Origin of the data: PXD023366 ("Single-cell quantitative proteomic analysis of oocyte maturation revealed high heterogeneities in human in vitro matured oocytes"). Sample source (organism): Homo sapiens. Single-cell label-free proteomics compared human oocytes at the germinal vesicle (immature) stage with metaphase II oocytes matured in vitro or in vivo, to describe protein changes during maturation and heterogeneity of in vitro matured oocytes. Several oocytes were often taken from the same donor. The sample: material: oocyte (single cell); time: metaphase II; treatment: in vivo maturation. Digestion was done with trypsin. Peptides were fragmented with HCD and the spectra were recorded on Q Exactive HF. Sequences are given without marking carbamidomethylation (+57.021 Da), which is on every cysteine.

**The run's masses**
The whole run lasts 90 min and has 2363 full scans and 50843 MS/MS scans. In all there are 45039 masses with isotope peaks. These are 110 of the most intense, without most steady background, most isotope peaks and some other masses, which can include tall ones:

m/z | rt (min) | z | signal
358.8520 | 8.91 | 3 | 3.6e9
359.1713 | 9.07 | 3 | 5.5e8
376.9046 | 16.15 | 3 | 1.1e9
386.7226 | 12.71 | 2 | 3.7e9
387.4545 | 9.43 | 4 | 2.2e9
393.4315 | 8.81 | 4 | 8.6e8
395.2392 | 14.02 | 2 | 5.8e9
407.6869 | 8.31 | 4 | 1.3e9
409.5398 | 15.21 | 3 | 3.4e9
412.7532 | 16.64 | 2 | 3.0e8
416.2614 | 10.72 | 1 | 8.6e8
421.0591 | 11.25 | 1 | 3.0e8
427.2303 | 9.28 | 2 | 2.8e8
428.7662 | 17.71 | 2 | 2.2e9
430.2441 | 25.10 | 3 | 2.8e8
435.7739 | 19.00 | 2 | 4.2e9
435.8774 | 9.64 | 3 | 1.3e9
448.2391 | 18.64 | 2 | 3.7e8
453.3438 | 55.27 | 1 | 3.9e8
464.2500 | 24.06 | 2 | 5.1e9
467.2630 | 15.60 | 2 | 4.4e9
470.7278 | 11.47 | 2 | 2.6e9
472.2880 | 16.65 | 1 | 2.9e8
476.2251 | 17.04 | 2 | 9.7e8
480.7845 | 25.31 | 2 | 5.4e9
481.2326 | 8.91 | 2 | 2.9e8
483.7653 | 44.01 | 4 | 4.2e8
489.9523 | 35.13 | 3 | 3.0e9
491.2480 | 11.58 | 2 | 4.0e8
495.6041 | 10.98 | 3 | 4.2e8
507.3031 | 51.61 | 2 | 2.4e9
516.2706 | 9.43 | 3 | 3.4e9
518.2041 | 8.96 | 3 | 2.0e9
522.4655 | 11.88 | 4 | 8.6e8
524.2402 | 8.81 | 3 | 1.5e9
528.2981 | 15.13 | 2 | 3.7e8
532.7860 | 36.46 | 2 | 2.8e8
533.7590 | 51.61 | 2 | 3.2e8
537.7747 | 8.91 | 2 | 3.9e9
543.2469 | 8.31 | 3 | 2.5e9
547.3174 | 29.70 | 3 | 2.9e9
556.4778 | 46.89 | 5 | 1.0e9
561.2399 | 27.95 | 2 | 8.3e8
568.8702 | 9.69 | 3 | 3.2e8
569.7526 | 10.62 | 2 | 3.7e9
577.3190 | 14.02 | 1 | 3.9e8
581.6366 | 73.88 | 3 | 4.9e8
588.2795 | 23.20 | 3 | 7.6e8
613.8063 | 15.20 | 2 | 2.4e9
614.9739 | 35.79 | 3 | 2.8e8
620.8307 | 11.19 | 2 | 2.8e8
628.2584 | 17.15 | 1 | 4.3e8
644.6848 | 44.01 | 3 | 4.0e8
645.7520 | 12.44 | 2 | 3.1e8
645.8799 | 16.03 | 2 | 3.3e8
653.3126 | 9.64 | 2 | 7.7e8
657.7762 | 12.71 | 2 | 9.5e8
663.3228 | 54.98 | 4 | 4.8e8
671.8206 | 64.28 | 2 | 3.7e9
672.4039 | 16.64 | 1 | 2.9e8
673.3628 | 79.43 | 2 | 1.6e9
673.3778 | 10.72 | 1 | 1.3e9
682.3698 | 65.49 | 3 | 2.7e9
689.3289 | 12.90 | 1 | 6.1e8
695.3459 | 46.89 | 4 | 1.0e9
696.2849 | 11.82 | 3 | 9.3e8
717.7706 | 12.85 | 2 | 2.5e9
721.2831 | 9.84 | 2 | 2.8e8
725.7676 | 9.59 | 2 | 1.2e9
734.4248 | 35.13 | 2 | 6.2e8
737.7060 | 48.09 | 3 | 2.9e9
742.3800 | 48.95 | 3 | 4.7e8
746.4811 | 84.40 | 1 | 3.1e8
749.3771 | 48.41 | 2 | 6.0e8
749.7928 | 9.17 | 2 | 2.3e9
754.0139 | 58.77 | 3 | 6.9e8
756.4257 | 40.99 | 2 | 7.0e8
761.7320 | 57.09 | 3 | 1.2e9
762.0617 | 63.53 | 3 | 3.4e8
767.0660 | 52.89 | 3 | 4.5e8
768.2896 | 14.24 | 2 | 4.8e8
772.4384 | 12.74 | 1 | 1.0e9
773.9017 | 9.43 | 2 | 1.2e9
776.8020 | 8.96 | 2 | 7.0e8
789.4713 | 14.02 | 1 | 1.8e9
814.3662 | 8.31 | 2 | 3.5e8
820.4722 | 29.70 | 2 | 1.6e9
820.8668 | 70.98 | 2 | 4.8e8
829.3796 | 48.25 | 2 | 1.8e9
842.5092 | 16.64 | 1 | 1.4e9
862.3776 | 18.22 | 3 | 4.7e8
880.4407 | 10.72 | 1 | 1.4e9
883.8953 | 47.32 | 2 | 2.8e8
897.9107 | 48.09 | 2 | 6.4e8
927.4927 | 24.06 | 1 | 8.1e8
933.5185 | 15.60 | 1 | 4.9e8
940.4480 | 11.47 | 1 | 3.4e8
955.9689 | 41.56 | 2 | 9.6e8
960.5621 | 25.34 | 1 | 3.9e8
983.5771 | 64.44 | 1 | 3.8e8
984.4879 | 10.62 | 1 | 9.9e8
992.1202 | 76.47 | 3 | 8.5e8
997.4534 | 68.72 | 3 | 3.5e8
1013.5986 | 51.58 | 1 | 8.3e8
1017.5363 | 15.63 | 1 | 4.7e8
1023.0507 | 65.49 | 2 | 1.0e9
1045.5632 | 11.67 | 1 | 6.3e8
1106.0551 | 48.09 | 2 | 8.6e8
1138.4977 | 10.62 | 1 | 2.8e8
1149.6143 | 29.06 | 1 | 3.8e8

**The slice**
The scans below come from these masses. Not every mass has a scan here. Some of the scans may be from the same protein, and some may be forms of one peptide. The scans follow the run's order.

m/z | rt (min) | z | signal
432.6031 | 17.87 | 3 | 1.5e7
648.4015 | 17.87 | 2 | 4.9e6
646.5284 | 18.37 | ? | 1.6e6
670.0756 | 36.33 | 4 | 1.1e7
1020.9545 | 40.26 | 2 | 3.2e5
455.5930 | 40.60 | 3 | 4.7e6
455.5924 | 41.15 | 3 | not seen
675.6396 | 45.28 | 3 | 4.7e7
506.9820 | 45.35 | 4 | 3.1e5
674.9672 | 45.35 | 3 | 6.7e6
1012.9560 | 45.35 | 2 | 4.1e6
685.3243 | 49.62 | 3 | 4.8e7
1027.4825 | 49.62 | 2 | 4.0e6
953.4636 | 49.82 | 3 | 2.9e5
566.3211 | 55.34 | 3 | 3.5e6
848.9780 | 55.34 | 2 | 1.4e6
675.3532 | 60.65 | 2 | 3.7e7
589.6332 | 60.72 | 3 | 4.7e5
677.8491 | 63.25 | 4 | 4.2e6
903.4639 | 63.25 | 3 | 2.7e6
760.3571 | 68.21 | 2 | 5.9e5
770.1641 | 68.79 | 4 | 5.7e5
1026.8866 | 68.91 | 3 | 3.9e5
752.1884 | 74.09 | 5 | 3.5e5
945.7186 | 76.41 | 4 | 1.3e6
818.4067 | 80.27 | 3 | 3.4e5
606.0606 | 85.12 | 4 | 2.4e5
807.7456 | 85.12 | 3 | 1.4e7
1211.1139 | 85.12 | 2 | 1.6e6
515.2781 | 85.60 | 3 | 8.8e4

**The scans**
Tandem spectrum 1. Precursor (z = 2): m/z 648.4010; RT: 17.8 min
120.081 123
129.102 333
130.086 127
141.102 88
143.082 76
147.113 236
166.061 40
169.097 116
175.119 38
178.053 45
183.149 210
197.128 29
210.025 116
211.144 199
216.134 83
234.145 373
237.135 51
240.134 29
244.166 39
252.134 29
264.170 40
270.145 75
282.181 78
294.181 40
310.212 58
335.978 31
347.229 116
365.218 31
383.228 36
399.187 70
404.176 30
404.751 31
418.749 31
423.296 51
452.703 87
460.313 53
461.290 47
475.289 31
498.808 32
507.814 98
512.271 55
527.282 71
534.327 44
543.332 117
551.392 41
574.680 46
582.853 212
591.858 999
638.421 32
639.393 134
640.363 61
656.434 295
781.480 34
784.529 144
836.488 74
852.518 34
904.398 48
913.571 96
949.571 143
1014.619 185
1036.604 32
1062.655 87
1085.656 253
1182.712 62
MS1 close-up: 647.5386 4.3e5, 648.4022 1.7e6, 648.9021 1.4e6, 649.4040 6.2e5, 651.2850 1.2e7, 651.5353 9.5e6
Fragment assignments:
m/z 147.113: y(1) +K
m/z 234.145: y(2) +S
m/z 347.229: y(3) +L
m/z 460.313: y(4) +L
m/z 656.434: y(6) +PV
m/z 784.529: y(7) +K
m/z 913.571: y(8) +E
m/z 1014.619: y(9) +T
m/z 507.814: y(9)^2
m/z 1085.656: y(10) +A
m/z 543.332: y(10)^2
m/z 1182.712: y(11) +P
m/z 591.858: y(11)^2
m/z 211.144: b(2) +LP
m/z 282.181: b(3) +A
m/z 383.228: b(4) +T
m/z 512.271: b(5) +E
m/z 640.363: b(6) +K
m/z 836.488: b(8) +PV
m/z 418.749: b(8)^2
m/z 949.571: b(9) +L
m/z 475.289: b(9)^2
m/z 1062.655: b(10) +L
m/z 129.102: y(1)-H2O
m/z 130.086: y(1)-NH3
m/z 216.134: y(2)-H2O
m/z 638.421: y(6)-H2O
m/z 498.808: y(9)-H2O^2
m/z 534.327: y(10)-H2O^2
m/z 582.853: y(11)-H2O^2
m/z 264.170: b(3)-H2O
m/z 365.218: b(4)-H2O
m/z 183.149: a(2)
m/z 639.393: parent-H2O^2
m/z 141.102: internal-PA-CO
m/z 169.097: internal-PA
m/z 197.128: internal-PV
m/z 252.134: internal-PAT-H2O
m/z 270.145: internal-PAT
m/z 310.212: internal-PVL
m/z 399.187: internal-PATE
m/z 423.296: internal-PVLL
m/z 527.282: internal-PATEK
Suggested sequence: LPATEKPVLLSK
How sure: 0.99
Source protein: Hypoxia up-regulated protein 1 (HYOU1, Q9Y4L1)

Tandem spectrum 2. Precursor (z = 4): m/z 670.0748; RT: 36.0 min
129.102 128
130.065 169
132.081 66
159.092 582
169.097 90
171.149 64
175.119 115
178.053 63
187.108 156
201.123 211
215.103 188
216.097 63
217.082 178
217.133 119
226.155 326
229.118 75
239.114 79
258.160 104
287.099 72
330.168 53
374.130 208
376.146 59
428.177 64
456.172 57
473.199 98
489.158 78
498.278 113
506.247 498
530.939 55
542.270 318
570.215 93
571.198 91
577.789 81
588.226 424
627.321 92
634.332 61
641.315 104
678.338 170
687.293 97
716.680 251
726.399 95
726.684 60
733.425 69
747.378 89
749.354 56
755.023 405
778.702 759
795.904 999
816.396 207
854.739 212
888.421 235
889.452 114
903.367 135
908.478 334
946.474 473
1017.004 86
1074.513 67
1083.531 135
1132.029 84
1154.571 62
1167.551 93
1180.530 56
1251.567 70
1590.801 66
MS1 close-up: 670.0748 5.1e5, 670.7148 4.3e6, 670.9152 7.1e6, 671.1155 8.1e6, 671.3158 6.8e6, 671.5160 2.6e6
Fragment assignments: no ion series assigned
Suggested sequence: unknown

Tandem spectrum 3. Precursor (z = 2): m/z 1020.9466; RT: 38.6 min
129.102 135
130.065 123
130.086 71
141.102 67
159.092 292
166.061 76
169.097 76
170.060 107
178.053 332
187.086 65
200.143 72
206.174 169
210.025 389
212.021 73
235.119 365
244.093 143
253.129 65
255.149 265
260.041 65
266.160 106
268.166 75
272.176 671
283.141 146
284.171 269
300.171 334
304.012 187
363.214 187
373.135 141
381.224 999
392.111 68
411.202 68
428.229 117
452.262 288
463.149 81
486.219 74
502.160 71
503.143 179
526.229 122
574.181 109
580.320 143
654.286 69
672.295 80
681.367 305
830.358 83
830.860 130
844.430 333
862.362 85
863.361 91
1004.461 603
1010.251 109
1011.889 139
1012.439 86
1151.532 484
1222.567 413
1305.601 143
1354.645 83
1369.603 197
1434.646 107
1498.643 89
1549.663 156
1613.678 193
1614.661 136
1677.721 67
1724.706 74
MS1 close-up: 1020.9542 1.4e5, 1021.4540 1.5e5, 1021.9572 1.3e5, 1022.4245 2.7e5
Fragment assignments:
m/z 284.171: y(2) +HK
m/z 381.224: y(3) +P
m/z 452.262: y(4) +A
m/z 580.320: y(5) +Q
m/z 681.367: y(6) +T
m/z 844.430: y(7) +Y
m/z 1004.461: y(8) +C
m/z 1151.532: y(9) +F
m/z 1222.567: y(10) +A
m/z 1369.603: y(11) +M(ox)
m/z 1498.643: y(12) +E
m/z 1613.678: y(13) +D
m/z 300.171: b(2) +WL
m/z 428.229: b(3) +Q
m/z 672.295: b(5) +DE
m/z 129.102: y(1)-H2O
m/z 130.086: y(1)-NH3
m/z 266.160: y(2)-H2O
m/z 363.214: y(3)-H2O
m/z 1305.601: y(11)-CH4SO
m/z 1434.646: y(12)-CH4SO
m/z 1549.663: y(13)-CH4SO
m/z 1677.721: y(14)-CH4SO
m/z 1724.706: y(14)-NH3
m/z 862.362: y(14)-H2O^2
m/z 411.202: b(3)-NH3
m/z 526.229: b(4)-NH3
m/z 654.286: b(5)-H2O
m/z 272.176: a(2)
m/z 1012.439: parent-NH3^2
m/z 141.102: internal-AP-CO
m/z 169.097: internal-AP
m/z 235.119: internal-PH
m/z 244.093: internal-QD
m/z 373.135: internal-QDE
m/z 392.111: internal-DEM(ox)
m/z 463.149: internal-DEM(ox)A
m/z 486.219: internal-LQDE
m/z 159.092: Imm-W
Suggested sequence: WLQDEM(ox)AFCYTQAPHK
How sure: 0.90
Source protein: Inactive protein-arginine deiminase type-6 (PADI6, Q6TGC4)

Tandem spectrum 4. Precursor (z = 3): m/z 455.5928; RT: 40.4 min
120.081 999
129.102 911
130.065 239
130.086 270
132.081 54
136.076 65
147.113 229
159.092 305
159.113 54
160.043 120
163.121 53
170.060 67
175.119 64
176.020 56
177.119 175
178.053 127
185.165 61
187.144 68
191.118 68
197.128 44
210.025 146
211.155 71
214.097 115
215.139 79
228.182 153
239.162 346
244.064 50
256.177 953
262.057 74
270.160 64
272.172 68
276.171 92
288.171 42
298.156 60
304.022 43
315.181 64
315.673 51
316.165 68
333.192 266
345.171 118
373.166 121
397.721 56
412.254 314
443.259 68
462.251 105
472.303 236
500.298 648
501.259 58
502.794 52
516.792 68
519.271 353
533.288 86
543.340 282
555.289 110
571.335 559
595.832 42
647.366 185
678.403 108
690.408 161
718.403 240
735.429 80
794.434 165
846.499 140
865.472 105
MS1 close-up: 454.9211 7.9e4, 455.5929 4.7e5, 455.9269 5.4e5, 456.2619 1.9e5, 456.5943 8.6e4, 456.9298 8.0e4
Fragment assignments:
m/z 147.113: y(1) +K
m/z 333.192: y(2) +W
m/z 519.271: y(3) +W
m/z 647.366: y(4) +K
m/z 794.434: y(5) +F
m/z 397.721: y(5)^2
m/z 865.472: y(6) +A
m/z 256.177: b(2) +RV
m/z 177.119: b(3)^2 +P
m/z 500.298: b(4) +F
m/z 571.335: b(5) +A
m/z 718.403: b(6) +F
m/z 846.499: b(7) +K
m/z 516.792: b(8)^2 +W
m/z 129.102: y(1)-H2O
m/z 130.086: y(1)-NH3
m/z 315.181: y(2)-H2O
m/z 316.165: y(2)-NH3
m/z 501.259: y(3)-H2O
m/z 315.673: y(4)-NH3^2
m/z 120.081: b(2)-NH3^2
m/z 228.182: a(2)
m/z 472.303: a(4)
m/z 543.340: a(5)
m/z 690.408: a(6)
m/z 197.128: internal-VP
m/z 276.171: internal-FK
m/z 345.171: internal-WW-CO
m/z 373.166: internal-WW
m/z 462.251: internal-FKW
m/z 533.288: internal-AFKW
m/z 159.092: Imm-W
Suggested sequence: RVPFAFKWWK
How sure: 0.99
Source protein: Inactive protein-arginine deiminase type-6 (PADI6, Q6TGC4)

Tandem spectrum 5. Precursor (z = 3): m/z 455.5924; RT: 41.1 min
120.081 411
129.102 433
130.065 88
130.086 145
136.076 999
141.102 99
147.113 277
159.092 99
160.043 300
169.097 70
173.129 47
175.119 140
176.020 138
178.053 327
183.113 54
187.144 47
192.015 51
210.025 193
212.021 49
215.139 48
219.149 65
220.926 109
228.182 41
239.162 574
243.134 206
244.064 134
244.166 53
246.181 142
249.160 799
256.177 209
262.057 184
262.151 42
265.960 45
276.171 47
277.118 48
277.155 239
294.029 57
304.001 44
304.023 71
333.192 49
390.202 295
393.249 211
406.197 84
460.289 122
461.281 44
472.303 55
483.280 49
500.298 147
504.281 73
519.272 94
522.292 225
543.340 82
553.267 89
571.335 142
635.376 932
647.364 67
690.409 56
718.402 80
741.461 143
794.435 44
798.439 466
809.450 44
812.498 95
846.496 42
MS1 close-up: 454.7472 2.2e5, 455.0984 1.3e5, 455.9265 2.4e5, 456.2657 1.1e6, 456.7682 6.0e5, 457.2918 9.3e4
Same precursor as scan 4. The peaks in common include that scan's b(5), b(6), b(7), y(1), y(2), y(3), y(4) and y(5).
Fragment assignments:
m/z 147.113: y(1) +K
m/z 333.192: y(2) +W
m/z 519.272: y(3) +W
m/z 647.364: y(4) +K
m/z 794.435: y(5) +F
m/z 256.177: b(2) +RV
m/z 500.298: b(4) +PF
m/z 571.335: b(5) +A
m/z 718.402: b(6) +F
m/z 846.496: b(7) +K
m/z 129.102: y(1)-H2O
m/z 130.086: y(1)-NH3
m/z 120.081: b(2)-NH3^2
m/z 228.182: a(2)
m/z 472.303: a(4)
m/z 543.340: a(5)
m/z 690.409: a(6)
m/z 159.092: Imm-W
Suggested sequence: RVPFAFKWWK
How sure: 0.99
Source protein: Inactive protein-arginine deiminase type-6 (PADI6, Q6TGC4)
Probably mixed in: LYIEFVK [z=2] - y(2) 246.181, b(2) 277.155, y(3) 393.249, y(4) 522.292, y(5) 635.376, y(6) 798.439

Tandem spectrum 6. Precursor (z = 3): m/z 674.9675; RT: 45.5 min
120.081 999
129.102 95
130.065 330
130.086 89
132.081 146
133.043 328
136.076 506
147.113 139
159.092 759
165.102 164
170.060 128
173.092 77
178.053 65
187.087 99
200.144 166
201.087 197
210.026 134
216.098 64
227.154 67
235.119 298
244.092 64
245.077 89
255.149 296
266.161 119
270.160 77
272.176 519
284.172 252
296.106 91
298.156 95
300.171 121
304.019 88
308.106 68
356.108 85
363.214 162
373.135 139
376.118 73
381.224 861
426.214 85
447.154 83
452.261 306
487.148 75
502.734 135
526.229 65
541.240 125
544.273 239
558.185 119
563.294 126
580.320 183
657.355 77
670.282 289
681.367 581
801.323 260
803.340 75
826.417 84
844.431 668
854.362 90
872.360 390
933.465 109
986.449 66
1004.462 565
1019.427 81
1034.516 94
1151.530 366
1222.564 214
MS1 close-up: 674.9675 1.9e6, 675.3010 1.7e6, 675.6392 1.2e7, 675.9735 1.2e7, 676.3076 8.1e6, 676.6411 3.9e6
Against scan 3, this peptide measures about 18.00 Da lighter. Shared peaks include that scan's y(3), y(4), y(5), y(6), y(7), y(8), y(9) and y(10).
Fragment assignments:
m/z 147.113: y(1) +K
m/z 284.172: y(2) +H
m/z 381.224: y(3) +P
m/z 452.261: y(4) +A
m/z 580.320: y(5) +Q
m/z 681.367: y(6) +T
m/z 844.431: y(7) +Y
m/z 1004.462: y(8) +C
m/z 502.734: y(8)^2
m/z 1151.530: y(9) +F
m/z 1222.564: y(10) +A
m/z 300.171: b(2) +WL
m/z 801.323: b(6)
m/z 872.360: b(7) +A
m/z 1019.427: b(8) +F
m/z 129.102: y(1)-H2O
m/z 130.086: y(1)-NH3
m/z 266.161: y(2)-H2O
m/z 363.214: y(3)-H2O
m/z 563.294: y(5)-NH3
m/z 826.417: y(7)-H2O
m/z 986.449: y(8)-H2O
m/z 526.229: b(4)-NH3
m/z 272.176: a(2)
m/z 216.098: internal-QD-CO
m/z 235.119: internal-PH
m/z 244.092: internal-QD
m/z 308.106: internal-FC
m/z 120.081: Imm-F
m/z 133.043: Imm-C(cam)
m/z 136.076: Imm-Y
m/z 159.092: Imm-W
Suggested sequence: WLQDE(-h2o)M(ox)AFCYTQAPHK
How sure: 0.75
Also possible: WLQD(-h2o)EM(ox)AFCYTQAPHK [0.15]
The site of the modification is ambiguous.
Source protein: Inactive protein-arginine deiminase type-6 (PADI6, Q6TGC4)

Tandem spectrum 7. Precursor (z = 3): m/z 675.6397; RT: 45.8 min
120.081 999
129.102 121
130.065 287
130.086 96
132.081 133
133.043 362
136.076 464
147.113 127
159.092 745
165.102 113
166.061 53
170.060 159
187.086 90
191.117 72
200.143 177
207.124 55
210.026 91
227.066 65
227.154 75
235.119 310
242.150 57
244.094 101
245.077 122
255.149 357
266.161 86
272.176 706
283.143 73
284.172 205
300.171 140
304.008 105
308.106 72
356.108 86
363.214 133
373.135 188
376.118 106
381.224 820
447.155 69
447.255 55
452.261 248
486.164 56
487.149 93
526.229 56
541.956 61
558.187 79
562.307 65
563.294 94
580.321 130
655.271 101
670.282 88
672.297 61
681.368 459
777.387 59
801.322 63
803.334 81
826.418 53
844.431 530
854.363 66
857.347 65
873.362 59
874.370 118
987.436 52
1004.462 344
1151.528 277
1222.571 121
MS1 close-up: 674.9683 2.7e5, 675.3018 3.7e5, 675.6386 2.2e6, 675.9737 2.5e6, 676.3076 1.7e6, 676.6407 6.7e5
Relative to scan 3, this peptide measures about 15.98 Da lighter. The peaks in common include scan 3's y(3), y(4), y(5), y(6), y(7), y(8), y(9) and y(10).
Fragment assignments:
m/z 147.113: y(1) +K
m/z 284.172: y(2) +H
m/z 381.224: y(3) +P
m/z 191.117: y(3)^2
m/z 452.261: y(4) +A
m/z 580.321: y(5) +Q
m/z 681.368: y(6) +T
m/z 844.431: y(7) +Y
m/z 1004.462: y(8) +C
m/z 1151.528: y(9) +F
m/z 1222.571: y(10) +A
m/z 300.171: b(2) +WL
m/z 672.297: b(5) +QDE
m/z 803.334: b(6) +M
m/z 874.370: b(7) +A
m/z 129.102: y(1)-H2O
m/z 130.086: y(1)-NH3
m/z 266.161: y(2)-H2O
m/z 363.214: y(3)-H2O
m/z 563.294: y(5)-NH3
m/z 826.418: y(7)-H2O
m/z 987.436: y(8)-NH3
m/z 854.363: y(14)-H2O^2
m/z 526.229: b(4)-NH3
m/z 655.271: b(5)-NH3
m/z 857.347: b(7)-NH3
m/z 272.176: a(2)
m/z 207.124: internal-PH-CO
m/z 227.066: internal-DE-H2O
m/z 235.119: internal-PH
m/z 242.150: internal-LQ
m/z 244.094: internal-QD
m/z 245.077: internal-DE
m/z 308.106: internal-FC
m/z 373.135: internal-QDE
m/z 376.118: internal-DEM
m/z 447.155: internal-DEMA
m/z 120.081: Imm-F
m/z 133.043: Imm-C(cam)
m/z 136.076: Imm-Y
m/z 159.092: Imm-W
Suggested sequence: WLQDEMAFCYTQAPHK
How sure: 0.99
Source protein: Inactive protein-arginine deiminase type-6 (PADI6, Q6TGC4)

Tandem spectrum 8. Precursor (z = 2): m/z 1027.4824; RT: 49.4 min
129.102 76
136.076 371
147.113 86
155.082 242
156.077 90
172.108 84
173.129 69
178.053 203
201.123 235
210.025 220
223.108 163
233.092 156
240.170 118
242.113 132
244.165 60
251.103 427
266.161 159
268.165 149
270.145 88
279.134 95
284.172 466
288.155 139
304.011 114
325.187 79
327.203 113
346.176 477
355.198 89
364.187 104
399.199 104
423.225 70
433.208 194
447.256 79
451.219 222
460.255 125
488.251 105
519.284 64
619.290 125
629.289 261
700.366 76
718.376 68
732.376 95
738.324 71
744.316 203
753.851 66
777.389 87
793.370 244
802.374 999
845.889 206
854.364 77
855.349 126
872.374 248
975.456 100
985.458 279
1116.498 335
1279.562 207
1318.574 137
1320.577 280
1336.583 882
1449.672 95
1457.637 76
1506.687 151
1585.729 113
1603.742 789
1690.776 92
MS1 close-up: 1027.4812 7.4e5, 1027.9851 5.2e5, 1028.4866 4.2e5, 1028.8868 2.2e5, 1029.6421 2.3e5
Fragment assignments:
m/z 147.113: y(1) +K
m/z 284.172: y(2) +H
m/z 399.199: y(3) +D
m/z 629.289: y(5) +TE
m/z 744.316: y(6) +D
m/z 872.374: y(7) +Q
m/z 985.458: y(8) +I
m/z 1116.498: y(9) +M
m/z 1279.562: y(10) +Y
m/z 1336.583: y(11) +G
m/z 1449.672: y(12) +I
m/z 1506.687: y(13) +G
m/z 753.851: y(13)^2
m/z 1603.742: y(14) +P
m/z 802.374: y(14)^2
m/z 1690.776: y(15) +S
m/z 845.889: y(15)^2
m/z 251.103: b(2) +YS
m/z 364.187: b(3) +L
m/z 451.219: b(4) +S
m/z 718.376: b(7) +PGI
m/z 129.102: y(1)-H2O
m/z 266.161: y(2)-H2O
m/z 854.364: y(7)-H2O
m/z 855.349: y(7)-NH3
m/z 1318.574: y(11)-H2O
m/z 1585.729: y(14)-H2O
m/z 793.370: y(14)-H2O^2
m/z 233.092: b(2)-H2O
m/z 346.176: b(3)-H2O
m/z 433.208: b(4)-H2O
m/z 700.366: b(7)-H2O
m/z 223.108: a(2)
m/z 423.225: a(4)
m/z 155.082: internal-PG
m/z 173.129: internal-SL-CO
m/z 201.123: internal-SL
m/z 242.113: internal-SPG
m/z 268.165: internal-PGI
m/z 270.145: internal-SLS-H2O
m/z 288.155: internal-SLS
m/z 325.187: internal-PGIG
m/z 355.198: internal-LSPG
m/z 488.251: internal-PGIGY
m/z 619.290: internal-PGIGYM
m/z 136.076: Imm-Y
Suggested sequence: YSLSPGIGYMIQDTEDHK
How sure: 0.99
Source protein: Inactive protein-arginine deiminase type-6 (PADI6, Q6TGC4)

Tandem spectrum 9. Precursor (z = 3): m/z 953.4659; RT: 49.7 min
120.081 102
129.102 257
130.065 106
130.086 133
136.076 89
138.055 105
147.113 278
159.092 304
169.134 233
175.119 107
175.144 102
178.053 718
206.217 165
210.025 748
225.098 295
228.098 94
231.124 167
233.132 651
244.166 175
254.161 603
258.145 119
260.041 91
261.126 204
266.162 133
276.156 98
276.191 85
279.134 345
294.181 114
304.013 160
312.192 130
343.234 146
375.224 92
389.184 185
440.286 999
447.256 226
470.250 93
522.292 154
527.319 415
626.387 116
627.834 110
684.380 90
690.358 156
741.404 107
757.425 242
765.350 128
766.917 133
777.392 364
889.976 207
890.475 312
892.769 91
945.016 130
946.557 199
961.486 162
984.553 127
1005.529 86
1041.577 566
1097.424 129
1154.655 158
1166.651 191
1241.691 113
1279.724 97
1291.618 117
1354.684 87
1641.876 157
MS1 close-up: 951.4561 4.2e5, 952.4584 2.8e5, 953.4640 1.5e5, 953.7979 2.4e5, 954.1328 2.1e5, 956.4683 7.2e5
Fragment assignments:
m/z 147.113: y(1) +K
m/z 343.234: y(3) +PV
m/z 440.286: y(4) +P
m/z 527.319: y(5) +S
m/z 626.387: y(6) +V
m/z 757.425: y(7) +M
m/z 984.553: y(9) +NL
m/z 1041.577: y(10) +G
m/z 1154.655: y(11) +I
m/z 1241.691: y(12) +S
m/z 1005.529: y(19)^2
m/z 261.126: b(2) +M(ox)I
m/z 389.184: b(3) +Q
m/z 129.102: y(1)-H2O
m/z 130.086: y(1)-NH3
m/z 233.132: a(2)
m/z 258.145: internal-VAS
m/z 294.181: internal-PPV
Suggested sequence: M(ox)IQDTEDHKVASMDSIGNLMVSPPVK
How sure: 0.99
Source protein: Inactive protein-arginine deiminase type-6 (PADI6, Q6TGC4)

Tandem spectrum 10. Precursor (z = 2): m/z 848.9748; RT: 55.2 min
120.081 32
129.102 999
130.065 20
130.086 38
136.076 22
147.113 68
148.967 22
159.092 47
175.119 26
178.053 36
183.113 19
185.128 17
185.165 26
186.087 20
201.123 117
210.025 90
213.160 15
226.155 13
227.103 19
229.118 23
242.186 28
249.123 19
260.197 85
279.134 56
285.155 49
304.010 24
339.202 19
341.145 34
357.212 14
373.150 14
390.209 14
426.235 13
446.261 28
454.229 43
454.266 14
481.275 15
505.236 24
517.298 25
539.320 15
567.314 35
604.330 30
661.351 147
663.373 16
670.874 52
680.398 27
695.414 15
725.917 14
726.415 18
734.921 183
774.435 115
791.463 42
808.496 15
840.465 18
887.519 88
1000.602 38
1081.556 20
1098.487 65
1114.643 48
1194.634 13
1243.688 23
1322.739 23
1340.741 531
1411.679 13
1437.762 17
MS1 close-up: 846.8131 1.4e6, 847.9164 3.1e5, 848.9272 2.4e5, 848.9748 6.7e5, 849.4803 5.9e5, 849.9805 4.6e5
Fragment assignments:
m/z 147.113: y(1) +K
m/z 260.197: y(2) +L
m/z 446.261: y(4) +GE
m/z 517.298: y(5) +A
m/z 604.330: y(6) +S
m/z 661.351: y(7) +G
m/z 774.435: y(8) +L
m/z 887.519: y(9) +L
m/z 1000.602: y(10) +L
m/z 1114.643: y(11) +N
m/z 1243.688: y(12) +E
m/z 1340.741: y(13) +P
m/z 670.874: y(13)^2
m/z 734.921: y(14)^2 +K
m/z 791.463: y(15)^2 +I
m/z 229.118: b(2) +DI
m/z 357.212: b(3) +K
m/z 454.266: b(4) +P
m/z 1437.762: b(14)
m/z 129.102: y(1)-H2O
m/z 130.086: y(1)-NH3
m/z 242.186: y(2)-H2O
m/z 1322.739: y(13)-H2O
m/z 725.917: y(14)-H2O^2
m/z 726.415: y(14)-NH3^2
m/z 339.202: b(3)-H2O
m/z 201.123: a(2)
m/z 840.465: parent-NH3^2
m/z 226.155: internal-KP
m/z 227.103: internal-PE
m/z 341.145: internal-PEN
m/z 454.229: internal-PENL
m/z 567.314: internal-PENLL
m/z 680.398: internal-PENLLL
Suggested sequence: DIKPENLLLGSAGELK
How sure: 0.99
Source protein: Aurora kinase A (AURKA, O14965)

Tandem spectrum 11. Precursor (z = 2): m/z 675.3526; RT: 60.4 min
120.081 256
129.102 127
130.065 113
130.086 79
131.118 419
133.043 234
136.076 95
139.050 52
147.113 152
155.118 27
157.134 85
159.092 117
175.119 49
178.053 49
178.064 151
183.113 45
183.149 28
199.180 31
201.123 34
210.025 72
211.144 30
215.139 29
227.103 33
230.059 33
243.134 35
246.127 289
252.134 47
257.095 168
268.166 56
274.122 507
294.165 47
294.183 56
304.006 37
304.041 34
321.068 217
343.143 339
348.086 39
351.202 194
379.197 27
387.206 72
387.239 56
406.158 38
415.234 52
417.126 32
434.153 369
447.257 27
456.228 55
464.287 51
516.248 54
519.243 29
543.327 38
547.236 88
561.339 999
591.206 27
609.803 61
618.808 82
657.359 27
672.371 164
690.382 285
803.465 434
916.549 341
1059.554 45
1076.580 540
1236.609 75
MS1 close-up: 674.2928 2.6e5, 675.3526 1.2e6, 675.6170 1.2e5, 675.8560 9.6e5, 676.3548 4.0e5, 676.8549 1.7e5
Fragment assignments:
m/z 147.113: y(1) +K
m/z 294.183: y(2) +F
m/z 351.202: y(3) +G
m/z 464.287: y(4) +L
m/z 561.339: y(5) +P
m/z 690.382: y(6) +E
m/z 803.465: y(7) +L
m/z 916.549: y(8) +L
m/z 1076.580: y(9) +C
m/z 1236.609: y(10) +C
m/z 618.808: y(10)^2
m/z 274.122: b(2) +IC
m/z 434.153: b(3) +C
m/z 547.236: b(4) +L
m/z 129.102: y(1)-H2O
m/z 130.086: y(1)-NH3
m/z 447.257: y(4)-NH3
m/z 672.371: y(6)-H2O
m/z 1059.554: y(9)-NH3
m/z 609.803: y(10)-H2O^2
m/z 246.127: a(2)
m/z 406.158: a(3)
m/z 519.243: a(4)
m/z 183.149: internal-PL-CO
m/z 211.144: internal-PL
m/z 215.139: internal-LE-CO
m/z 227.103: internal-EP
m/z 243.134: internal-LE
m/z 268.166: internal-PLG
m/z 321.068: internal-CC
m/z 387.206: internal-CLL
m/z 415.234: internal-PLGF
m/z 516.248: internal-CLLE
m/z 120.081: Imm-F
m/z 133.043: Imm-C(cam)
Suggested sequence: ICCLLEPLGFK
How sure: 0.99
Source protein: Inactive protein-arginine deiminase type-6 (PADI6, Q6TGC4)

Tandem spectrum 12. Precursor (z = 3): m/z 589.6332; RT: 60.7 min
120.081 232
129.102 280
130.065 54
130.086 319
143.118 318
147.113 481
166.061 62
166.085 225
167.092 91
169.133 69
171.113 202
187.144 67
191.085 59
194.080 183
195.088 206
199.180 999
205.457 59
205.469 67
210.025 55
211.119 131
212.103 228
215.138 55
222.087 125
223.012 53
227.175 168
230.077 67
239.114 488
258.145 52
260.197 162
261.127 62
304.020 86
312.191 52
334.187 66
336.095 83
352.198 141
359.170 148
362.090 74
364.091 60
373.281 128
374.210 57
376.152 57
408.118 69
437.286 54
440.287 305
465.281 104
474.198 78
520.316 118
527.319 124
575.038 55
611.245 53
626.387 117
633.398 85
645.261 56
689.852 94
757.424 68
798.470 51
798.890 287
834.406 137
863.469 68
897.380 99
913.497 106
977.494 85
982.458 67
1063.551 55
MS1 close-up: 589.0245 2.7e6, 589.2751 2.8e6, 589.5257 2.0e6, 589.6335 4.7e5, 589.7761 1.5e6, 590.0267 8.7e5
Against scan 9, this peptide measures about 1091.50 Da lighter. Recurring here: scan 9's y(1), y(4), y(5), y(6) and y(7).
Fragment assignments:
m/z 147.113: y(1) +K
m/z 440.287: y(4) +PPV
m/z 527.319: y(5) +S
m/z 626.387: y(6) +V
m/z 757.424: y(7) +M
m/z 689.852: y(13)^2
m/z 798.890: y(15)^2 +SM
m/z 834.406: y(16)^2 +A
m/z 171.113: b(2) +VA
m/z 258.145: b(3) +S
m/z 897.380: b(9)
m/z 129.102: y(1)-H2O
m/z 130.086: y(1)-NH3
m/z 143.118: a(2)
Suggested sequence: VASMDSIGNLMVSPPVK with a sodium ion in place of a proton (+21.982 Da); the site is not settled
How sure: 0.90
Source protein: Inactive protein-arginine deiminase type-6 (PADI6, Q6TGC4)

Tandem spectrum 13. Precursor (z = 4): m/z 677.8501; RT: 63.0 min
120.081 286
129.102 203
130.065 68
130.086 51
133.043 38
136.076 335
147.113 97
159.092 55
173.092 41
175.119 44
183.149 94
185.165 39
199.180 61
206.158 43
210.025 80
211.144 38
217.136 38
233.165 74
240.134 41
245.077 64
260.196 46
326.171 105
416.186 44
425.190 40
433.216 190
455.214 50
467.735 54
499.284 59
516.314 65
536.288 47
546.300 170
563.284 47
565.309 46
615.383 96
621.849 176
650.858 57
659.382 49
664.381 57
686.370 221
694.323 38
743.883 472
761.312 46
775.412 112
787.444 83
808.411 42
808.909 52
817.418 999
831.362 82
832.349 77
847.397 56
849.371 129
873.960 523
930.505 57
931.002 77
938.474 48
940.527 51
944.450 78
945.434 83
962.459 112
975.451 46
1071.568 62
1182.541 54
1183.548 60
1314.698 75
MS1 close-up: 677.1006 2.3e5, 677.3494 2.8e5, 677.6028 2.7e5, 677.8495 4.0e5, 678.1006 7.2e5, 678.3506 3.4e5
Fragment assignments:
m/z 175.119: y(1) +R
m/z 433.216: y(4) +SNG
m/z 546.300: y(5) +L
m/z 659.382: y(6) +L
m/z 787.444: y(7) +Q
m/z 565.309: y(10)^2 +RAD
m/z 621.849: y(11)^2 +L
m/z 686.370: y(12)^2 +E
m/z 743.883: y(13)^2 +D
m/z 817.418: y(14)^2 +F
m/z 873.960: y(15)^2 +L
m/z 930.505: y(16)^2 +L
m/z 849.371: b(8)
m/z 425.190: b(8)^2
m/z 962.459: b(9) +L
m/z 416.186: y(4)-NH3
m/z 808.411: y(14)-H2O^2
m/z 808.909: y(14)-NH3^2
m/z 240.134: b(2)-NH3
m/z 120.081: b(2)-H2O^2
m/z 761.312: b(7)-NH3
m/z 831.362: b(8)-H2O
m/z 832.349: b(8)-NH3
m/z 944.450: b(9)-H2O
m/z 945.434: b(9)-NH3
m/z 245.077: internal-DE
m/z 136.076: Imm-Y
m/z 931.002: y(16)^2 iso1
Suggested sequence: QKEGYGDALLFDELRADQLLSNGR
How sure: 0.99
Source protein: Inactive protein-arginine deiminase type-6 (PADI6, Q6TGC4)

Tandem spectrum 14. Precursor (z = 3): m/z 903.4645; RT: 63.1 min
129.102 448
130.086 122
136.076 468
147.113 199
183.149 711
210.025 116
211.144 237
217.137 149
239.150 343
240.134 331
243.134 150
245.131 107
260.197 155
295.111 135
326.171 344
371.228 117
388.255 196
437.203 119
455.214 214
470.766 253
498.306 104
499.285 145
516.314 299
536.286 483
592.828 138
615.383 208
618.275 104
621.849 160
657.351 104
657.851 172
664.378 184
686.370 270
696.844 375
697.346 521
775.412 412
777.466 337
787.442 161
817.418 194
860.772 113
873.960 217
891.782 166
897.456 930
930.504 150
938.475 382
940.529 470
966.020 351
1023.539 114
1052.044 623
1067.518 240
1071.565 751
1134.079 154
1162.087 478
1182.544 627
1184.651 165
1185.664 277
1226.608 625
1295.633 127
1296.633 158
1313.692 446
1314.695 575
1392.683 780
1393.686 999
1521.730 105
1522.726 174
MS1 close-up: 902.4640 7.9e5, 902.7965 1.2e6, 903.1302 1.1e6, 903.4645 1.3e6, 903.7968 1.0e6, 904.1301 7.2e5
Same neutral mass as scan 13, at another charge and at about the same time. The peaks in common include that scan's y(7), y(11)^2, y(12)^2, y(14)^2, y(15)^2 and y(16)^2.
Fragment assignments:
m/z 787.442: y(7)
m/z 621.849: y(11)^2
m/z 686.370: y(12)^2 +E
m/z 817.418: y(14)^2 +FD
m/z 873.960: y(15)^2 +L
m/z 930.504: y(16)^2 +L
m/z 966.020: y(17)^2 +A
m/z 1023.539: y(18)^2 +D
m/z 1052.044: y(19)^2 +G
m/z 1162.087: y(21)^2 +GY
m/z 1226.608: y(22)^2 +E
m/z 860.772: y(23)^3 +K
m/z 239.150: b(2)-H2O
m/z 240.134: b(2)-NH3
m/z 897.456: parent-H2O^3
m/z 136.076: Imm-Y
Suggested sequence: QKEGYGDALLFDELRADQLLSNGR
How sure: 0.90
Source protein: Inactive protein-arginine deiminase type-6 (PADI6, Q6TGC4)

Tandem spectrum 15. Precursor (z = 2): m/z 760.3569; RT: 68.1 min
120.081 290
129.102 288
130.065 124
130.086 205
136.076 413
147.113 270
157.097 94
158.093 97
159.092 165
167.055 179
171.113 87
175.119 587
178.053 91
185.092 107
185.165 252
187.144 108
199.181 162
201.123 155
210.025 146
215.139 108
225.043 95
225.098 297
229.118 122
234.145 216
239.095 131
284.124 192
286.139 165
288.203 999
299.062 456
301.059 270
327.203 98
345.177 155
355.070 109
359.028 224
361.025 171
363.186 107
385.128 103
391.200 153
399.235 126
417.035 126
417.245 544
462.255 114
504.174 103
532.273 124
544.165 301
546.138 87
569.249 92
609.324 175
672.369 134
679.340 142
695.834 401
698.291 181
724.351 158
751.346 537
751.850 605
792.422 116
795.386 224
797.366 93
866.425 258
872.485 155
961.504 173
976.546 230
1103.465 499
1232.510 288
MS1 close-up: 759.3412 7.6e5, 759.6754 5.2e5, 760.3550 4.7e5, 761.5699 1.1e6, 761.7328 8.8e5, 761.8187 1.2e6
Fragment assignments:
m/z 175.119: y(1) +R
m/z 288.203: y(2) +L
m/z 417.245: y(3) +E
m/z 532.273: y(4) +D
m/z 679.340: y(5) +F
m/z 792.422: y(6) +L
m/z 976.546: y(8) +AL
m/z 695.834: y(12)^2
m/z 544.165: b(5)
m/z 1103.465: b(10)
m/z 1232.510: b(11) +E
m/z 158.093: y(1)-NH3
m/z 399.235: y(3)-H2O
m/z 751.346: parent-H2O^2
m/z 120.081: Imm-F
m/z 136.076: Imm-Y
m/z 751.850: parent-H2O^2 iso1
Suggested sequence: EGYGDALLFDELR with a sodium ion in place of a proton (+21.982 Da); the site is not settled
How sure: 0.90
Source protein: Inactive protein-arginine deiminase type-6 (PADI6, Q6TGC4)

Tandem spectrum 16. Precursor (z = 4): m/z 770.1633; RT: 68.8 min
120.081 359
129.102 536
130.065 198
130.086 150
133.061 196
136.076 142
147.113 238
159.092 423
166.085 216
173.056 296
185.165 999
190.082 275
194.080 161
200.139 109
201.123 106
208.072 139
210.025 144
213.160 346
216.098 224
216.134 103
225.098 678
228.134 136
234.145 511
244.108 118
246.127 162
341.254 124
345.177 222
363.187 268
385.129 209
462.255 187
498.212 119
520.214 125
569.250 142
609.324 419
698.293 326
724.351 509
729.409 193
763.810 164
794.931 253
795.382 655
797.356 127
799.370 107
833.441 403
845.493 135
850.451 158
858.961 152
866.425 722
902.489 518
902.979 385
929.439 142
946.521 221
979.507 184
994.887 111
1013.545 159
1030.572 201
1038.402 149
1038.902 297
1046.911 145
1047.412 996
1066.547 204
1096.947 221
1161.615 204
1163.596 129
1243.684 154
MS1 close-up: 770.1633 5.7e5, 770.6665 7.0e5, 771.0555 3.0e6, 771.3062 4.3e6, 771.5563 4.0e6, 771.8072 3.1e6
Fragment assignments:
m/z 147.113: y(1) +K
m/z 845.493: y(7)
m/z 1030.572: y(9) +QG
m/z 1243.684: y(11) +NV
m/z 729.409: y(13)^2 +TL
m/z 794.931: y(14)^2 +M
m/z 858.961: y(15)^2 +Q
m/z 341.254: b(3) +KVI
m/z 833.441: b(7)
m/z 946.521: b(8) +I
m/z 1161.615: b(10) +TN
m/z 129.102: y(1)-H2O
m/z 130.086: y(1)-NH3
m/z 1013.545: y(9)-NH3
m/z 850.451: y(15)-NH3^2
m/z 120.081: Imm-F
Suggested sequence: KVIFSEEITNLSQMTLNVQGPSCILKK
How sure: 0.90
Source protein: Inactive protein-arginine deiminase type-6 (PADI6, Q6TGC4)

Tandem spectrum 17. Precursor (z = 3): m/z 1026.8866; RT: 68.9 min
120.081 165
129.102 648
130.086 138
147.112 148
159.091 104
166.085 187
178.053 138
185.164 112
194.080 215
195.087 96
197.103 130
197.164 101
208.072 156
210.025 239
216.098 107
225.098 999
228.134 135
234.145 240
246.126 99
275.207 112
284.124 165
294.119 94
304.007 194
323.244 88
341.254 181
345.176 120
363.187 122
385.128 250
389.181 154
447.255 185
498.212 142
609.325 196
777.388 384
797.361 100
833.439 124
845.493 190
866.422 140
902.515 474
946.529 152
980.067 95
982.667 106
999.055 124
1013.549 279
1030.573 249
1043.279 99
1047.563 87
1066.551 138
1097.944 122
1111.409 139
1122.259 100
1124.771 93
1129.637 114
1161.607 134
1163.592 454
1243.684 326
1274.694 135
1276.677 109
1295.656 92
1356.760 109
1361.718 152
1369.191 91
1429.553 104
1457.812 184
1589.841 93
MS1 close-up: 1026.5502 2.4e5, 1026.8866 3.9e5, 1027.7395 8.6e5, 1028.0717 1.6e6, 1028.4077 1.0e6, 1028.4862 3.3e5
Fragment assignments:
m/z 147.112: y(1) +K
m/z 275.207: y(2) +K
m/z 845.493: y(7)
m/z 902.515: y(8) +G
m/z 1030.573: y(9) +Q
m/z 1129.637: y(10) +V
m/z 1243.684: y(11) +N
m/z 1356.760: y(12) +L
m/z 1457.812: y(13) +T
m/z 1066.551: y(19)^2
m/z 1295.656: y(23)^2
m/z 1369.191: y(24)^2 +F
m/z 341.254: b(3) +KVI
m/z 833.439: b(7)
m/z 946.529: b(8) +I
m/z 1047.563: b(9) +T
m/z 1161.607: b(10) +N
m/z 1274.694: b(11) +L
m/z 1361.718: b(12) +S
m/z 129.102: y(1)-H2O
m/z 130.086: y(1)-NH3
m/z 1013.549: y(9)-NH3
m/z 323.244: b(3)-H2O
m/z 120.081: Imm-F
Suggested sequence: KVIFSEEITNLSQMTLNVQGPSCILKK at M+1
How sure: 0.99
Source protein: Inactive protein-arginine deiminase type-6 (PADI6, Q6TGC4)

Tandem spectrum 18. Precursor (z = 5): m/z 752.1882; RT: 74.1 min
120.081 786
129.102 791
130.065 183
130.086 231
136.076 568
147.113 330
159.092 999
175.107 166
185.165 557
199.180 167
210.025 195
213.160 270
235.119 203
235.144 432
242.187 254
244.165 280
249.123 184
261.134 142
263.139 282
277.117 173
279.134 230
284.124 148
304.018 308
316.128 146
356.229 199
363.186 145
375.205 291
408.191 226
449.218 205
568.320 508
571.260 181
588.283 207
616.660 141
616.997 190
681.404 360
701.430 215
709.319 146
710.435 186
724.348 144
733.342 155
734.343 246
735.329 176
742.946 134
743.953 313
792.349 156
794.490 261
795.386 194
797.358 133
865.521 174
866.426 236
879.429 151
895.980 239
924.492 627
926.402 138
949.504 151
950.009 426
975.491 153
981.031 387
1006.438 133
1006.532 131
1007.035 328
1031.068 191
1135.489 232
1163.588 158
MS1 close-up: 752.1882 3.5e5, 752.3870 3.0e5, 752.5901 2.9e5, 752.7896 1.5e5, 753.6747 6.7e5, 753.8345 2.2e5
Fragment assignments:
m/z 147.113: y(1) +K
m/z 568.320: y(5)
m/z 681.404: y(6) +L
m/z 794.490: y(7) +L
m/z 865.521: y(8) +A
m/z 895.980: y(16)^2
m/z 924.492: y(17)^2 +G
m/z 616.660: y(17)^3
m/z 981.031: y(18)^2 +L
m/z 263.139: b(2) +VY
m/z 449.218: b(3) +W
m/z 792.349: b(13)^2
m/z 129.102: y(1)-H2O
m/z 130.086: y(1)-NH3
m/z 242.187: y(2)-H2O
m/z 235.144: a(2)
m/z 120.081: Imm-F
m/z 136.076: Imm-Y
m/z 159.092: Imm-W
m/z 616.997: y(17)^3 iso1
Suggested sequence: VYWPQKDN(deam)SSTFELVLGPDQHAYTLALLGNHLK at M+1
How sure: 0.70
Also possible: VYWPQ(deam)KDNSSTFELVLGPDQHAYTLALLGNHLK at M+1 [0.15]; none of these [0.15]
Source protein: Inactive protein-arginine deiminase type-6 (PADI6, Q6TGC4)

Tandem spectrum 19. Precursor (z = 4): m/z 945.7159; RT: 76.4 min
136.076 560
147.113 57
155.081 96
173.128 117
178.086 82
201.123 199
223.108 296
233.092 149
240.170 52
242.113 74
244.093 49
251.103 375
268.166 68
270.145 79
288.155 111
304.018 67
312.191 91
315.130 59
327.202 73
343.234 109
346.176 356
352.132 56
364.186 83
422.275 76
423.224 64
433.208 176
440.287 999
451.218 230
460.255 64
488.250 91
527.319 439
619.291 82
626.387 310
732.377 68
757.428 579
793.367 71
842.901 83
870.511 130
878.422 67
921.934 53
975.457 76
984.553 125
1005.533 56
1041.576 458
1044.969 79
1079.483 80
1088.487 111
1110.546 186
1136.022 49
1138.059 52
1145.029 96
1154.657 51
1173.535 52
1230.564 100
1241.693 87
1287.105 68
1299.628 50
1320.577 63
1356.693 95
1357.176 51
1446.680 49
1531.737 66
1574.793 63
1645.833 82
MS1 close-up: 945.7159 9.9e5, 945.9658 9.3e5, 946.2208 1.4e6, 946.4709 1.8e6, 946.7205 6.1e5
Compared with scan 8, the neutral mass is about 1725.88 Da heavier. Recurring here: that scan's b(2), b(3), b(4) and y(1).
Fragment assignments:
m/z 147.113: y(1) +K
m/z 343.234: y(3) +PV
m/z 440.287: y(4) +P
m/z 527.319: y(5) +S
m/z 626.387: y(6) +V
m/z 757.428: y(7) +M
m/z 870.511: y(8) +L
m/z 984.553: y(9) +N
m/z 1041.576: y(10) +G
m/z 1154.657: y(11) +I
m/z 1241.693: y(12) +S
m/z 1574.793: y(15) +SMD
m/z 1645.833: y(16) +A
m/z 1005.533: y(19)^2 +HKV
m/z 1299.628: y(24)^2
m/z 1531.737: y(28)^2
m/z 1110.546: y(31)^3 +PGI
m/z 251.103: b(2) +YS
m/z 364.186: b(3) +L
m/z 451.218: b(4) +S
m/z 422.275: y(4)-H2O
m/z 233.092: b(2)-H2O
m/z 346.176: b(3)-H2O
m/z 433.208: b(4)-H2O
m/z 223.108: a(2)
m/z 423.224: a(4)
m/z 155.081: internal-PG
m/z 173.128: internal-SL-CO
m/z 201.123: internal-SL
m/z 242.113: internal-SPG
m/z 244.093: internal-QD
m/z 268.166: internal-PGI
m/z 270.145: internal-SLS-H2O
m/z 288.155: internal-SLS
m/z 352.132: internal-GYM
m/z 488.250: internal-PGIGY
m/z 619.291: internal-PGIGYM
m/z 136.076: Imm-Y
Suggested sequence: YSLSPGIGYMIQDTEDHKVASMDSIGNLMVSPPVK
How sure: 0.99
Source protein: Inactive protein-arginine deiminase type-6 (PADI6, Q6TGC4)

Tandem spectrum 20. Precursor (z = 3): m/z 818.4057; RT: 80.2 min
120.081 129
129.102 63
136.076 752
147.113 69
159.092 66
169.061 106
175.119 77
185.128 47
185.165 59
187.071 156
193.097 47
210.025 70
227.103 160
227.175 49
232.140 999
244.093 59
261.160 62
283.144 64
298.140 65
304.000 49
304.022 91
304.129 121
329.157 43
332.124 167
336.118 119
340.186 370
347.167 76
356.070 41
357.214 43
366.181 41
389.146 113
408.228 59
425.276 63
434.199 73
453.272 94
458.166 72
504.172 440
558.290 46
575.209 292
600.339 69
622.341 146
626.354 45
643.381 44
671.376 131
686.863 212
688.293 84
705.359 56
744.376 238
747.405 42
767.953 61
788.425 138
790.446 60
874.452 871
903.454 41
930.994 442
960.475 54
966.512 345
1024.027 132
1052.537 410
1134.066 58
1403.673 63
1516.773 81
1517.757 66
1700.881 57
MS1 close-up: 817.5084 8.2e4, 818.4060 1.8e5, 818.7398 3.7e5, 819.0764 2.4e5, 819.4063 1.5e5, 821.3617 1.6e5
Fragment assignments:
m/z 175.119: y(1) +R
m/z 232.140: y(2) +G
m/z 347.167: y(3) +N(deam)
m/z 434.199: y(4) +S
m/z 788.425: y(7) +QLL
m/z 903.454: y(8) +D
m/z 622.341: y(11)^2 +LRA
m/z 686.863: y(12)^2 +E
m/z 744.376: y(13)^2 +D
m/z 874.452: y(15)^2 +LF
m/z 930.994: y(16)^2 +L
m/z 966.512: y(17)^2 +A
m/z 1024.027: y(18)^2 +D
m/z 1052.537: y(19)^2 +G
m/z 1134.066: y(20)^2 +Y
m/z 187.071: b(2) +EG
m/z 329.157: y(3)-H2O
m/z 169.061: b(2)-H2O
m/z 332.124: b(3)-H2O
m/z 389.146: b(4)-H2O
m/z 504.172: b(5)-H2O
m/z 575.209: b(6)-H2O
m/z 688.293: b(7)-H2O
m/z 185.128: internal-AL
m/z 227.175: internal-LL
m/z 244.093: internal-DQ
m/z 261.160: internal-LF
m/z 336.118: internal-YGD
m/z 120.081: Imm-F
m/z 136.076: Imm-Y
Suggested sequence: EGYGDALLFDELRADQLLSN(deam)GR
How sure: 0.99
Source protein: Inactive protein-arginine deiminase type-6 (PADI6, Q6TGC4)

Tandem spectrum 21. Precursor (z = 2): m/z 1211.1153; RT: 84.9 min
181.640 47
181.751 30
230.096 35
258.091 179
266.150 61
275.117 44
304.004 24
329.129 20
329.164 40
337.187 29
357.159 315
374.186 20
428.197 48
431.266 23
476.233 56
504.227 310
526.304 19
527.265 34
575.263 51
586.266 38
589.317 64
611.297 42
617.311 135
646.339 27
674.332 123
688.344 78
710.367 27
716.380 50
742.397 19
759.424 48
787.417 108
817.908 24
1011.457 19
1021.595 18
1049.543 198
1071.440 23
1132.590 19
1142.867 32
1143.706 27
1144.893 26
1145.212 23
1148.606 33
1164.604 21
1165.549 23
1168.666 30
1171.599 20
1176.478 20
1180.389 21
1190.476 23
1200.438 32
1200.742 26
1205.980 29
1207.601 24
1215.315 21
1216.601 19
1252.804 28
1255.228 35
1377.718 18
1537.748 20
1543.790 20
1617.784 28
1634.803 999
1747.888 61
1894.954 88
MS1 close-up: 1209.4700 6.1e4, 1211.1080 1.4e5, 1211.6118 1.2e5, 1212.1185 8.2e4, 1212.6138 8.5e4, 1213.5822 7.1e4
Fragment assignments:
m/z 611.297: y(4)
m/z 710.367: y(5) +V
m/z 1049.543: y(8) +PLE
m/z 1148.606: y(9) +V
m/z 1377.718: y(11) +TQ
m/z 1537.748: y(12) +C
m/z 1634.803: y(13) +P
m/z 817.908: y(13)^2
m/z 1747.888: y(14) +I
m/z 1894.954: y(15) +F
m/z 428.197: b(4)
m/z 527.265: b(5) +V
m/z 674.332: b(6) +F
m/z 787.417: b(7) +I
m/z 1617.784: y(13)-NH3
m/z 646.339: a(6)
m/z 759.424: a(7)
m/z 230.096: internal-PC-CO
m/z 258.091: internal-PC
m/z 329.129: internal-APC
m/z 357.159: internal-PCV
m/z 504.227: internal-PCVF
m/z 586.266: internal-PCTQV
m/z 617.311: internal-PCVFI
Suggested sequence: VAPCVFIPCTQVPLEVYLCR
How sure: 0.99
Source protein: Inactive protein-arginine deiminase type-6 (PADI6, Q6TGC4)

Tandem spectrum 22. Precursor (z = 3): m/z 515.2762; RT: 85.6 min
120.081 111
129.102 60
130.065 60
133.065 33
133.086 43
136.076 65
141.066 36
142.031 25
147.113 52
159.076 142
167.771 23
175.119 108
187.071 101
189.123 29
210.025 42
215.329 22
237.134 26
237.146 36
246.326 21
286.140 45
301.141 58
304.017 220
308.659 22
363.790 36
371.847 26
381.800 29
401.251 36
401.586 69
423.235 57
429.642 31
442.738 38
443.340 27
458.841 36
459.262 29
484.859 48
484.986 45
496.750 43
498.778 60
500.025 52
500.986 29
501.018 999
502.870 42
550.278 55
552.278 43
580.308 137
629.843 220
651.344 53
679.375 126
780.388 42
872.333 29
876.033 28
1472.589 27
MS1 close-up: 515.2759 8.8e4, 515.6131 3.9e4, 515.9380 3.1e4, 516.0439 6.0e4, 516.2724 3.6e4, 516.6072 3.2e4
Fragment assignments: no ion series assigned
Suggested sequence: unassigned

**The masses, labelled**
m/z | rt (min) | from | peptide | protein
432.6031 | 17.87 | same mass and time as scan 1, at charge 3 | LPATEKPVLLSK | HYOU1
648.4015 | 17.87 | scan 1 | LPATEKPVLLSK | HYOU1
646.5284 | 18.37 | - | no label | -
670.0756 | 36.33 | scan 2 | no label | -
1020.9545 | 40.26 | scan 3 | WLQDEM(ox)AFCYTQAPHK | PADI6
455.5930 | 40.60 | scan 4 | RVPFAFKWWK | PADI6
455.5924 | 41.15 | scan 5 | RVPFAFKWWK | PADI6
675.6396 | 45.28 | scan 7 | WLQDEMAFCYTQAPHK | PADI6
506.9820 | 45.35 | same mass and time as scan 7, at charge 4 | WLQDEMAFCYTQAPHK | PADI6
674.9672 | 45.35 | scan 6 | WLQDE(-h2o)M(ox)AFCYTQAPHK (site uncertain) | PADI6
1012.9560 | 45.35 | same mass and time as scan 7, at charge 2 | WLQDEMAFCYTQAPHK | PADI6
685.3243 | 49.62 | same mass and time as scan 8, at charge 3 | YSLSPGIGYMIQDTEDHK | PADI6
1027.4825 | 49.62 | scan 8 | YSLSPGIGYMIQDTEDHK | PADI6
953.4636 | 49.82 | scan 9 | M(ox)IQDTEDHKVASMDSIGNLMVSPPVK | PADI6
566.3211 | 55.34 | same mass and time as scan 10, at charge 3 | DIKPENLLLGSAGELK | AURKA
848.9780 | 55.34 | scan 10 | DIKPENLLLGSAGELK | AURKA
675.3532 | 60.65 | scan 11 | ICCLLEPLGFK | PADI6
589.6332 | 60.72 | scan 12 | VASMDSIGNLMVSPPVK + a sodium ion in place of a proton (+21.982 Da) (site open) | PADI6
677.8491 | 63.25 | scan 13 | QKEGYGDALLFDELRADQLLSNGR | PADI6
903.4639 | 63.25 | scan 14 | QKEGYGDALLFDELRADQLLSNGR | PADI6
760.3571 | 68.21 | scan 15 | EGYGDALLFDELR + a sodium ion in place of a proton (+21.982 Da) (site open) | PADI6
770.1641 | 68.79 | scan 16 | KVIFSEEITNLSQMTLNVQGPSCILKK | PADI6
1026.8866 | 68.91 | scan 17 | KVIFSEEITNLSQMTLNVQGPSCILKK at M+1 | PADI6
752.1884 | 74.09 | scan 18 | VYWPQKDN(deam)SSTFELVLGPDQHAYTLALLGNHLK at M+1 (uncertain) | PADI6
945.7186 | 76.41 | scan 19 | YSLSPGIGYMIQDTEDHKVASMDSIGNLMVSPPVK | PADI6
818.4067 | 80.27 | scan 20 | EGYGDALLFDELRADQLLSN(deam)GR | PADI6
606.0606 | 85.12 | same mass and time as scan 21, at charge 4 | VAPCVFIPCTQVPLEVYLCR | PADI6
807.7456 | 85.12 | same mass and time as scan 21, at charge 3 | VAPCVFIPCTQVPLEVYLCR | PADI6
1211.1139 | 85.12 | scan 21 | VAPCVFIPCTQVPLEVYLCR | PADI6
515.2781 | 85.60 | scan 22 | no label | -

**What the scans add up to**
- Scans 3, 4, 5, 6, 7, 8, 9, 11, 12, 13, 14, 15, 16, 17, 18, 19, 20 and 21: 13 peptides of Inactive protein-arginine deiminase type-6 (PADI6, Q6TGC4). These scans cover residues 179-205, 222-254, 302-321, 356-371, 392-426, 518-541, 647-657 and 682-691 of its 694 residues.